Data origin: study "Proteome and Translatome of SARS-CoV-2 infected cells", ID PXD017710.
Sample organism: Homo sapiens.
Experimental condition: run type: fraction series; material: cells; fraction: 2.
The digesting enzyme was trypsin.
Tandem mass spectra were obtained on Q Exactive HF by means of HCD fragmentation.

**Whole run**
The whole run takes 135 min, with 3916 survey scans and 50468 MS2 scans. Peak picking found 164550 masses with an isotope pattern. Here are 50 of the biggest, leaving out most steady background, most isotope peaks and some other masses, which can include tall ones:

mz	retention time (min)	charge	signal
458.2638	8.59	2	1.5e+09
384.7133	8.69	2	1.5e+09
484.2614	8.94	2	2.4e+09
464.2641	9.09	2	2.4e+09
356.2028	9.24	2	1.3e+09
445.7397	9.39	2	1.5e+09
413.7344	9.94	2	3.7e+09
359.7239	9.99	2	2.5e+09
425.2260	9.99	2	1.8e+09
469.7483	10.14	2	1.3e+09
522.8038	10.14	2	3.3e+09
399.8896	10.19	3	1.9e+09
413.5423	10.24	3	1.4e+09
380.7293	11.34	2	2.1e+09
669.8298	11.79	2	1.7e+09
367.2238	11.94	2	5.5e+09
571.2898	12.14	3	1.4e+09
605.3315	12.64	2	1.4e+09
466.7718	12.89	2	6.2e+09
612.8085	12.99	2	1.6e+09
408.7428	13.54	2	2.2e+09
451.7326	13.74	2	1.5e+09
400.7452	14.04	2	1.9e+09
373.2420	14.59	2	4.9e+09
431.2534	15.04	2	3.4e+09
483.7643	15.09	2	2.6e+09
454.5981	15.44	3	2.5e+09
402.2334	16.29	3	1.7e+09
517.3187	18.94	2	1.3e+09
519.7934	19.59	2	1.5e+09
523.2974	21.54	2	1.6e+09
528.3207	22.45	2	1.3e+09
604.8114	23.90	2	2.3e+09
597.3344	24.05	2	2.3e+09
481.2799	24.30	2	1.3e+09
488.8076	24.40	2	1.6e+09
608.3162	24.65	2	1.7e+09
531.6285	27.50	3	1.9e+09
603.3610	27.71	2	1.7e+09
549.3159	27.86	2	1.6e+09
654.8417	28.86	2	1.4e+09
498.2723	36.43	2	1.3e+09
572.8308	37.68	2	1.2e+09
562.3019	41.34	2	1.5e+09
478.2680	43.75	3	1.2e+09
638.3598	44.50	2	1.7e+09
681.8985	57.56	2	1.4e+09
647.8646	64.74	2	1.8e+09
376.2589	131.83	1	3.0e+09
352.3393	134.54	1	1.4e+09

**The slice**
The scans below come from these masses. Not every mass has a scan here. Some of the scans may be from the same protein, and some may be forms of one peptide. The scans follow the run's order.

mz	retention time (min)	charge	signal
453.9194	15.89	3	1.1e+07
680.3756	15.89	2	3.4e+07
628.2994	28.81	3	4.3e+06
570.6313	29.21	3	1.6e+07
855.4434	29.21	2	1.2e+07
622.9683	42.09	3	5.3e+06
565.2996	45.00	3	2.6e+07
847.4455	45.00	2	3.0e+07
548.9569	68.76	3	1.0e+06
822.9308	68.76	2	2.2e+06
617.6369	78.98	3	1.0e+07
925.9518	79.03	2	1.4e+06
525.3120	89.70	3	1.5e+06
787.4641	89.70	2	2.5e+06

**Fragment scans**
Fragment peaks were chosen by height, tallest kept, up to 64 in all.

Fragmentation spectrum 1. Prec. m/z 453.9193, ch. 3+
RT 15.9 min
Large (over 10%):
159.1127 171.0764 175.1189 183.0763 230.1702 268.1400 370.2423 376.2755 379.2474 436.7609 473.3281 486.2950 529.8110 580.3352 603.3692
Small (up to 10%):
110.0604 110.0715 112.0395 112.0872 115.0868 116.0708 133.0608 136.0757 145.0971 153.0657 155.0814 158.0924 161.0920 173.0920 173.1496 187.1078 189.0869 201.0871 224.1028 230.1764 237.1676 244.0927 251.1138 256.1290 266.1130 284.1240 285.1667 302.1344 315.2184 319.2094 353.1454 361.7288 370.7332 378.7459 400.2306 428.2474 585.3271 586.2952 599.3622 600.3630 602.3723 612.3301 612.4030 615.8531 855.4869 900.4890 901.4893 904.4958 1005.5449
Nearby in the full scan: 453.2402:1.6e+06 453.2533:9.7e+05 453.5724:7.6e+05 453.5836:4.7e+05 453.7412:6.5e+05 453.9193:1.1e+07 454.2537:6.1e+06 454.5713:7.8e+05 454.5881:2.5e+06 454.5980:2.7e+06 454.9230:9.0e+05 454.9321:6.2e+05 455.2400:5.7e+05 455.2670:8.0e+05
Marked peaks: 376.28 -> y1, 473.33 -> y2, 237.17 -> y2(2+), 315.22 -> y3(2+), 379.25 -> y4(2+), 436.76 -> y5(2+), 486.30 -> y6(2+), 529.81 -> y7(2+), 580.34 -> y8(2+), 615.85 -> y9(2+), 201.09 -> b2, 302.13 -> b3, 612.40 -> y3-NH3, 370.73 -> y4-NH3(2+), 855.49 -> y5-NH3, 428.25 -> y5-NH3(2+), 183.08 -> b2-H2O, 284.12 -> b3-H2O, 173.09 -> a2, 159.11 -> internal-SV-CO, 161.09 -> internal-TS-CO, 171.08 -> internal-TS-H2O, 187.11 -> internal-SV, 189.09 -> internal-TS, 244.09 -> internal-DQ, 285.17 -> internal-QR, 112.09 -> R-NH3 immonium, 230.17 -> tag ion
Match: (ac)-SATSVDQRPK(tmt)
Posterior probability: 0.99
Protein: YTH domain-containing family protein 3 (YTHDF3, Q7Z739)

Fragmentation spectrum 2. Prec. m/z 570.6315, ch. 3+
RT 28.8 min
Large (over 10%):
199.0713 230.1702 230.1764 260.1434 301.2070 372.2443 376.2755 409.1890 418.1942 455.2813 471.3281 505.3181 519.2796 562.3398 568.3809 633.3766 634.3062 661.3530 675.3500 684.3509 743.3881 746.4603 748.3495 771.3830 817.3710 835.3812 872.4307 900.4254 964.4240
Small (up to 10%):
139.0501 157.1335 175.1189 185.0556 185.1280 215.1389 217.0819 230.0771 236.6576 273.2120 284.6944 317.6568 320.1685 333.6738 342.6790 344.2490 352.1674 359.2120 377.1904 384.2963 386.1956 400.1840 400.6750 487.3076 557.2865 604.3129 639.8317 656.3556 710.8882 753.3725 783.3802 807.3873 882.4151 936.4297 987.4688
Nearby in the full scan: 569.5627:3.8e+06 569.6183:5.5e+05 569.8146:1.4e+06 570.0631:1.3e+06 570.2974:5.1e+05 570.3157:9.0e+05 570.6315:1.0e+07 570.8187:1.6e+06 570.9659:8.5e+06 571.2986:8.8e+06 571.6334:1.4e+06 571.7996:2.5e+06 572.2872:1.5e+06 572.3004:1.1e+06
Marked peaks: 376.28 -> y1, 505.32 -> y2, 562.34 -> y3, 633.38 -> y4, 746.46 -> y5, 301.21 -> b1, 372.24 -> b2, 519.28 -> b3, 634.31 -> b4, 748.35 -> b5, 835.38 -> b6, 964.42 -> b7, 487.31 -> y2-H2O, 455.28 -> b3-CH4SO, 684.35 -> b5-CH4SO, 771.38 -> b6-CH4SO, 817.37 -> b6-H2O, 900.43 -> b7-CH4SO, 273.21 -> a1, 344.25 -> a2, 807.39 -> a6, 936.43 -> a7, 157.13 -> internal-IA-CO, 185.13 -> internal-IA, 199.07 -> internal-SE-H2O, 217.08 -> internal-SE, 230.08 -> internal-DN, 230.17 -> tag ion
Match: (tmt)-AAM(ox)DNSEIAGEK(tmt)
Posterior probability: 0.99
Protein: MICOS complex subunit MIC60 (IMMT, Q16891)

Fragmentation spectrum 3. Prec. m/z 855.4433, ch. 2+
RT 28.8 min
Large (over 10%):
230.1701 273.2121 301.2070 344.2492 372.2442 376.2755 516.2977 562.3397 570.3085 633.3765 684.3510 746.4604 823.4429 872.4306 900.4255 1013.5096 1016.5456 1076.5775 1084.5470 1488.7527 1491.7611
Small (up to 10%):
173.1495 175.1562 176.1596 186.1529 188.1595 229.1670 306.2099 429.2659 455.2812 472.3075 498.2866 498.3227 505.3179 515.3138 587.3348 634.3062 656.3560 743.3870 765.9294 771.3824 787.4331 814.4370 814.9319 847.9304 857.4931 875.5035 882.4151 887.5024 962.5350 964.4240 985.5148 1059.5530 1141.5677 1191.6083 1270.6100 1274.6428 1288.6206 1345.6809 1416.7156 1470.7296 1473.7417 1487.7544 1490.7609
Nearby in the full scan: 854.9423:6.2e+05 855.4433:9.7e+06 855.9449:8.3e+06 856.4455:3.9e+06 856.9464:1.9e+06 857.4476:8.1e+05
The same neutral mass as scan 2, in a different charge state and at about the same time. The peaks in common include that scan's b2, b4, b7, y1, y2, y3, y4 and y5.
Marked peaks: 376.28 -> y1, 505.32 -> y2, 562.34 -> y3, 633.38 -> y4, 746.46 -> y5, 875.50 -> y6, 962.54 -> y7, 1076.58 -> y8, 1191.61 -> y9, 301.21 -> b1, 372.24 -> b2, 634.31 -> b4, 964.42 -> b7, 857.49 -> y6-H2O, 1059.55 -> y8-NH3, 1274.64 -> y10-CH4SO, 1345.68 -> y11-CH4SO, 455.28 -> b3-CH4SO, 570.31 -> b4-CH4SO, 684.35 -> b5-CH4SO, 771.38 -> b6-CH4SO, 900.43 -> b7-CH4SO, 1013.51 -> b8-CH4SO, 1084.55 -> b9-CH4SO, 1141.57 -> b10-CH4SO, 1270.61 -> b11-CH4SO, 273.21 -> a1, 344.25 -> a2, 823.44 -> p-CH4SO(2+), 230.17 -> tag ion
Match: (tmt)-AAM(ox)DNSEIAGEK(tmt)
Posterior probability: 0.99
Protein: MICOS complex subunit MIC60 (IMMT, Q16891)

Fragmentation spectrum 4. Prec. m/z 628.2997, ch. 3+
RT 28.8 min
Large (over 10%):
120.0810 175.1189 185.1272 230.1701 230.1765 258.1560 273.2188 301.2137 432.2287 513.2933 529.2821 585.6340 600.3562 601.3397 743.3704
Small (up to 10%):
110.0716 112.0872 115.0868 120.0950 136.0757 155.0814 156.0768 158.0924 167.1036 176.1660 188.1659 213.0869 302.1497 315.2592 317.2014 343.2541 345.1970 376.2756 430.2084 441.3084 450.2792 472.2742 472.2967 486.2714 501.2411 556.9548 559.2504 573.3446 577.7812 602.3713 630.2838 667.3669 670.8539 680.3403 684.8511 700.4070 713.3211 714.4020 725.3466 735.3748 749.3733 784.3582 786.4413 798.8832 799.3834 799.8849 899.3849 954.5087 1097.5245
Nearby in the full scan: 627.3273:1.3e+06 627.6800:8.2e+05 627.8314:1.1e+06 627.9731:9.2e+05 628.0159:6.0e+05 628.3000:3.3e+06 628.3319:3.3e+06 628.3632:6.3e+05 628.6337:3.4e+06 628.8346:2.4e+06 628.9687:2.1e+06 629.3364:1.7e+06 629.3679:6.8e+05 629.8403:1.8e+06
Marked peaks: 175.12 -> y1, 343.25 -> b1, 472.30 -> b2, 601.34 -> b3, 700.41 -> b4, 486.27 -> b6(2+), 158.09 -> y1-NH3, 258.16 -> y2-CH4SO, 501.24 -> y4-CH4SO, 630.28 -> y5-CH4SO, 954.51 -> b6-NH3, 315.26 -> a1, 573.34 -> a3, 112.09 -> R-NH3 immonium, 230.17 -> tag ion
Match: (tmt)-IEEVRDAM(ox)ENEM(ox)R
Posterior probability: 0.90
Protein: MICOS complex subunit MIC60 (IMMT, Q16891)

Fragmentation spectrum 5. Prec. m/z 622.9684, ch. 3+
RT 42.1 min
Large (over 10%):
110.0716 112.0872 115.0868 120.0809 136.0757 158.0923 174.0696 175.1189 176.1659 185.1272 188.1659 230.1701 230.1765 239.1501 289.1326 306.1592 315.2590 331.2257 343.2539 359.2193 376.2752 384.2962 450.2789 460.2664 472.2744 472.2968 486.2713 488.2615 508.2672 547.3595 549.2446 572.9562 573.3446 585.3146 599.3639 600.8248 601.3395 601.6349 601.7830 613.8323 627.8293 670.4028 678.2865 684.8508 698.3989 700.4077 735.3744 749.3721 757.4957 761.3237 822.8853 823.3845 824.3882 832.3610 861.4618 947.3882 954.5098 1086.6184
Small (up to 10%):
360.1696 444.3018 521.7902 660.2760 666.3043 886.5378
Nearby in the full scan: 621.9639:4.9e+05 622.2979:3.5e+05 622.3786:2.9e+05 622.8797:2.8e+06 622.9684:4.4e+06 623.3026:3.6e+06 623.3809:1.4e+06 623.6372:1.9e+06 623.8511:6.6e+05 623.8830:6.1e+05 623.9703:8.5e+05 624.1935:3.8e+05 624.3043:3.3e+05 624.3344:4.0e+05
Against scan 4, the neutral mass is about 15.99 Da lighter. Shared peaks include scan 4's b1, b2, b3, b4, b6(2+) and y1.
Marked peaks: 175.12 -> y1, 306.16 -> y2, 549.24 -> y4, 678.29 -> y5, 343.25 -> b1, 472.30 -> b2, 601.34 -> b3, 700.41 -> b4, 486.27 -> b6(2+), 521.79 -> b7(2+), 158.09 -> y1-NH3, 289.13 -> y2-NH3, 660.28 -> y5-H2O, 761.32 -> y6-CH4SO, 832.36 -> y7-CH4SO, 947.39 -> y8-CH4SO, 954.51 -> b6-NH3, 315.26 -> a1, 444.30 -> a2, 573.34 -> a3, 601.63 -> p-CH4SO(3+), 112.09 -> R-NH3 immonium, 230.17 -> tag ion
Match: (tmt)-IEEVRDAM(ox)ENEMR
Posterior probability: 0.99
Protein: MICOS complex subunit MIC60 (IMMT, Q16891)

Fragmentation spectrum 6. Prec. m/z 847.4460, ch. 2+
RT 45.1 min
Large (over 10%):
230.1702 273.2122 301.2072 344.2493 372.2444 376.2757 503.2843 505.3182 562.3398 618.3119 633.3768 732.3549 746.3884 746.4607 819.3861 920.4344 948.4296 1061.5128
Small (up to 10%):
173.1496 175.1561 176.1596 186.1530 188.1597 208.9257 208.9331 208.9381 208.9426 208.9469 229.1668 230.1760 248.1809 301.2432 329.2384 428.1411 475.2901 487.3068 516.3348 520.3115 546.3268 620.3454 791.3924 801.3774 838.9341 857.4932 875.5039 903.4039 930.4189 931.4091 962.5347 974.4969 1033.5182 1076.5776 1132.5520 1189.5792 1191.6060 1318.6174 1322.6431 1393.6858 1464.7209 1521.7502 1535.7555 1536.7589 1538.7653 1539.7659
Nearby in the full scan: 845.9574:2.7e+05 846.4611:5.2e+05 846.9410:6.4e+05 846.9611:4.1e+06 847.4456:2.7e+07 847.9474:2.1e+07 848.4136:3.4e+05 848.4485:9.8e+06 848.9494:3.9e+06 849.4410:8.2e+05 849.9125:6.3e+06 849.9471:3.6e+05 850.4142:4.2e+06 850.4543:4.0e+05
Compared with scan 3, the neutral mass is about 15.99 Da lighter. Shared peaks include that scan's y2, y3, y4, y5, y6, y7, y8 and y9. Moved by the same mass: that scan's b4 to 618.31, b7 to 948.43.
Marked peaks: 376.28 -> y1, 505.32 -> y2, 562.34 -> y3, 633.38 -> y4, 746.46 -> y5, 875.50 -> y6, 962.53 -> y7, 1076.58 -> y8, 1191.61 -> y9, 1322.64 -> y10, 1393.69 -> y11, 301.21 -> b1, 372.24 -> b2, 503.28 -> b3, 618.31 -> b4, 732.35 -> b5, 819.39 -> b6, 948.43 -> b7, 1061.51 -> b8, 1132.55 -> b9, 1189.58 -> b10, 1318.62 -> b11, 487.31 -> y2-H2O, 857.49 -> y6-H2O, 801.38 -> b6-H2O, 930.42 -> b7-H2O, 931.41 -> b7-NH3, 273.21 -> a1, 344.25 -> a2, 475.29 -> a3, 791.39 -> a6, 920.43 -> a7, 1033.52 -> a8, 838.93 -> p-NH3(2+), 230.17 -> tag ion
Match: (tmt)-AAMDNSEIAGEK(tmt)
Posterior probability: 0.99
Protein: MICOS complex subunit MIC60 (IMMT, Q16891)

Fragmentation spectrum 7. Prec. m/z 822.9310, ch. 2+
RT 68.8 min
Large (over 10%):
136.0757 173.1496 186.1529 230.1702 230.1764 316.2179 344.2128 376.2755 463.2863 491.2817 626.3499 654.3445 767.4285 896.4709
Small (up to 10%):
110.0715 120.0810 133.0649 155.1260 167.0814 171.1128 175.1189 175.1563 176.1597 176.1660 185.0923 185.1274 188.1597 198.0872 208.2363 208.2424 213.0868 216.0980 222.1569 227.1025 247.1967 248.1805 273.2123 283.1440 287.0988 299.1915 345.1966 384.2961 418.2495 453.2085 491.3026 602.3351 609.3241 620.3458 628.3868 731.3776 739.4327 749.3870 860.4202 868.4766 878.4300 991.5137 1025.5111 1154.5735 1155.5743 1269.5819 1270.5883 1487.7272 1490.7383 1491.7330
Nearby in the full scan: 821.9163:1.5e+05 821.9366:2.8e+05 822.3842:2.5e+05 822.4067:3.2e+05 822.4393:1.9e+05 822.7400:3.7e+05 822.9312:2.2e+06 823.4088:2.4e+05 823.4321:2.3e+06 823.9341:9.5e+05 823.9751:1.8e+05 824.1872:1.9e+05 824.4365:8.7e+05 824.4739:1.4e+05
Marked peaks: 376.28 -> y1, 491.30 -> y2, 620.35 -> y3, 749.39 -> y4, 878.43 -> y5, 991.51 -> y6, 344.21 -> b1, 491.28 -> b2, 654.34 -> b3, 767.43 -> b4, 896.47 -> b5, 1025.51 -> b6, 1269.58 -> b8, 602.34 -> y3-H2O, 731.38 -> y4-H2O, 860.42 -> y5-H2O, 316.22 -> a1, 463.29 -> a2, 626.35 -> a3, 739.43 -> a4, 868.48 -> a5, 120.08 -> F immonium, 136.08 -> Y immonium, 230.17 -> tag ion, 1270.59 -> b8 13C
Match: (tmt)-NFYLEEEDK(tmt)
Posterior probability: 0.99
Protein: Deoxynucleotidyltransferase terminal-interacting protein 2 (DNTTIP2, Q5QJE6)

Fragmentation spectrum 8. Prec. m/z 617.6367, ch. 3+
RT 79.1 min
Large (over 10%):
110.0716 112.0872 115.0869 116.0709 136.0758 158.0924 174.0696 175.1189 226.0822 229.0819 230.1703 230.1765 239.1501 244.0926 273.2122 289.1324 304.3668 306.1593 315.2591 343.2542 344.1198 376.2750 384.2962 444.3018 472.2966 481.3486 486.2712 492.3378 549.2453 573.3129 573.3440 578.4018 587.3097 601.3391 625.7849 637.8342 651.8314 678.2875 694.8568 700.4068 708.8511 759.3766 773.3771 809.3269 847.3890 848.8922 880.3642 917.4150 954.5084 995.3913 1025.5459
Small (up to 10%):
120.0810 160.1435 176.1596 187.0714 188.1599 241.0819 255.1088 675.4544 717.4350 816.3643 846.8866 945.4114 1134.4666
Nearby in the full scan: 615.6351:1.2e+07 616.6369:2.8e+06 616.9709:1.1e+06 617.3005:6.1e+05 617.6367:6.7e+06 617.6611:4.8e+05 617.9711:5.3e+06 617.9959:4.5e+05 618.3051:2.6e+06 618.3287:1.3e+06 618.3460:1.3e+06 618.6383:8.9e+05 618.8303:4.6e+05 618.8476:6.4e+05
Relative to scan 5, the neutral mass is about 16.00 Da lighter. The peaks in common include that scan's b2, b3, b4, b6(2+), y1, y2, y4 and y5.
Marked peaks: 175.12 -> y1, 306.16 -> y2, 549.25 -> y4, 678.29 -> y5, 809.33 -> y6, 880.36 -> y7, 995.39 -> y8, 625.78 -> y10(2+), 343.25 -> b1, 472.30 -> b2, 601.34 -> b3, 700.41 -> b4, 486.27 -> b6(2+), 587.31 -> b8(2+), 651.83 -> b9(2+), 708.85 -> b10(2+), 773.38 -> b11(2+), 158.09 -> y1-NH3, 289.13 -> y2-NH3, 1134.47 -> y9-NH3, 954.51 -> b6-NH3, 1025.55 -> b7-NH3, 315.26 -> a1, 444.30 -> a2, 573.34 -> a3, 187.07 -> internal-DA, 226.08 -> internal-EN-H2O, 244.09 -> internal-EN, 112.09 -> R-NH3 immonium, 230.17 -> tag ion
Match: (tmt)-IEEVRDAMENEMR
Posterior probability: 0.99
Protein: MICOS complex subunit MIC60 (IMMT, Q16891)

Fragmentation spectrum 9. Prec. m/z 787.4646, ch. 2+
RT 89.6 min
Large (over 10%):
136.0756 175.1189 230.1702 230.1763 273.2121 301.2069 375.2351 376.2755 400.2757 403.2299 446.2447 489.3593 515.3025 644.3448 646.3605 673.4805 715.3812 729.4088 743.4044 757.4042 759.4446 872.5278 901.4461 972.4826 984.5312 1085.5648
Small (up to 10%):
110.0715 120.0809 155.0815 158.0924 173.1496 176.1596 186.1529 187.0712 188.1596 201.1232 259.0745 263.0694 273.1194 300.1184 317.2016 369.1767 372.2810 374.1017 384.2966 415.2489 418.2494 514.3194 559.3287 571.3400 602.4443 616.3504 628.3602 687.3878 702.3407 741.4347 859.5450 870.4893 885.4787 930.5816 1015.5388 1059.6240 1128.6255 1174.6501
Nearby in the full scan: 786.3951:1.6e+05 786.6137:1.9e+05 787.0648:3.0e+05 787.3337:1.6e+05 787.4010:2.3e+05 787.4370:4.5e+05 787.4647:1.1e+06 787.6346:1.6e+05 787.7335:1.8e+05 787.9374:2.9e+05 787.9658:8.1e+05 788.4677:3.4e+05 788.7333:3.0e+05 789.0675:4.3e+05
Marked peaks: 376.28 -> y1, 489.36 -> y2, 602.44 -> y3, 673.48 -> y4, 859.55 -> y6, 930.58 -> y7, 1059.62 -> y8, 1174.65 -> y9, 301.21 -> b1, 400.28 -> b2, 515.30 -> b3, 644.34 -> b4, 715.38 -> b5, 901.45 -> b7, 972.48 -> b8, 1085.56 -> b9, 628.36 -> y10-H2O(2+), 273.21 -> a1, 372.28 -> a2, 616.35 -> a4, 687.39 -> a5, 230.17 -> tag ion
Match: (tmt)-AVDEAADALLK(tmt)
Posterior probability: 0.99
Protein: MICOS complex subunit MIC60 (IMMT, Q16891)
Probably mixed in: (tmt)-SEISLLPSDIDR (2+, m/z 787.44): 175.12 -> y1, 403.23 -> y3, 446.24 -> b2, 559.33 -> b3, 646.36 -> b4, 702.34 -> y6, 759.44 -> b5, 872.53 -> b6, 1015.54 -> y9, 1128.63 -> y10

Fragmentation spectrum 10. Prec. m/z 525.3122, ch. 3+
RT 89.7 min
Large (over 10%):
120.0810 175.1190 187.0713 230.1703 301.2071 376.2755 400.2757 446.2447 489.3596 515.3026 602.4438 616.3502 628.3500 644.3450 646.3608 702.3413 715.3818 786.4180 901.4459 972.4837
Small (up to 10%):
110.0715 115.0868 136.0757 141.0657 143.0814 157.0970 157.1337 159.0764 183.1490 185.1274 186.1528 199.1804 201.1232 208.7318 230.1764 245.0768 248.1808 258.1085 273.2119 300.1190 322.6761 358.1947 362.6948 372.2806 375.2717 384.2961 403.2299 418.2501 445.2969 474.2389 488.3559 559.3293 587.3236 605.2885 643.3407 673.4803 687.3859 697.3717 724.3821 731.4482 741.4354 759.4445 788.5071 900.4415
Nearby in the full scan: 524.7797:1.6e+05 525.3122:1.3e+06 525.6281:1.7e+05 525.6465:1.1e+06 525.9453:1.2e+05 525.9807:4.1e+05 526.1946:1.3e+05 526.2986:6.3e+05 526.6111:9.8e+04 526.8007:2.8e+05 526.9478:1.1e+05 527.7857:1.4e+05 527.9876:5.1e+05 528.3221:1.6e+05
The same neutral mass as scan 9, in a different charge state and at about the same time. The peaks in common include scan 9's b4, b5, b7, b8, y1, y2, y3 and y4.
Marked peaks: 376.28 -> y1, 489.36 -> y2, 602.44 -> y3, 673.48 -> y4, 788.51 -> y5, 301.21 -> b1, 400.28 -> b2, 515.30 -> b3, 644.35 -> b4, 715.38 -> b5, 786.42 -> b6, 901.45 -> b7, 972.48 -> b8, 697.37 -> b5-H2O, 273.21 -> a1, 372.28 -> a2, 616.35 -> a4, 687.39 -> a5, 115.09 -> internal-AA-CO, 143.08 -> internal-AA, 157.13 -> internal-AL-CO, 159.08 -> internal-AD-CO, 185.13 -> internal-AL, 187.07 -> internal-AD, 245.08 -> internal-DE, 258.11 -> internal-AAD, 230.17 -> tag ion
Match: (tmt)-AVDEAADALLK(tmt)
Posterior probability: 0.99
Protein: MICOS complex subunit MIC60 (IMMT, Q16891)

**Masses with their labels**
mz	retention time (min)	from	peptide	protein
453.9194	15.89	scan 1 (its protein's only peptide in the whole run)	(ac)-SATSVDQRPK(tmt)	YTHDF3 (rests on one peptide)
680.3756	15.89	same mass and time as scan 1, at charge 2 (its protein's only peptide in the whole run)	(ac)-SATSVDQRPK(tmt)	YTHDF3 (rests on one peptide)
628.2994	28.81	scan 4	(tmt)-IEEVRDAM(ox)ENEM(ox)R	IMMT
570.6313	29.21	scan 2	(tmt)-AAM(ox)DNSEIAGEK(tmt)	IMMT
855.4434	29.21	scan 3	(tmt)-AAM(ox)DNSEIAGEK(tmt)	IMMT
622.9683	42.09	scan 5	(tmt)-IEEVRDAM(ox)ENEMR	IMMT
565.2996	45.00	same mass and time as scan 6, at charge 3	(tmt)-AAMDNSEIAGEK(tmt)	IMMT
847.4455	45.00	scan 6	(tmt)-AAMDNSEIAGEK(tmt)	IMMT
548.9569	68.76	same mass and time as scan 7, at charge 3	(tmt)-NFYLEEEDK(tmt)	DNTTIP2
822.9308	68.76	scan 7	(tmt)-NFYLEEEDK(tmt)	DNTTIP2
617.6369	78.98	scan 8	(tmt)-IEEVRDAMENEMR	IMMT
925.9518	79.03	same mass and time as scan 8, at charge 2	(tmt)-IEEVRDAMENEMR	IMMT
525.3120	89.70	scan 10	(tmt)-AVDEAADALLK(tmt)	IMMT
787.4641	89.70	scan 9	(tmt)-AVDEAADALLK(tmt)	IMMT

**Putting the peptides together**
- Scans 2, 3, 4, 5, 6, 8, 9 and 10: 3 peptides of MICOS complex subunit MIC60 (IMMT, Q16891). These scans cover residues 258-269, 287-297 and 468-480 of its 758 residues.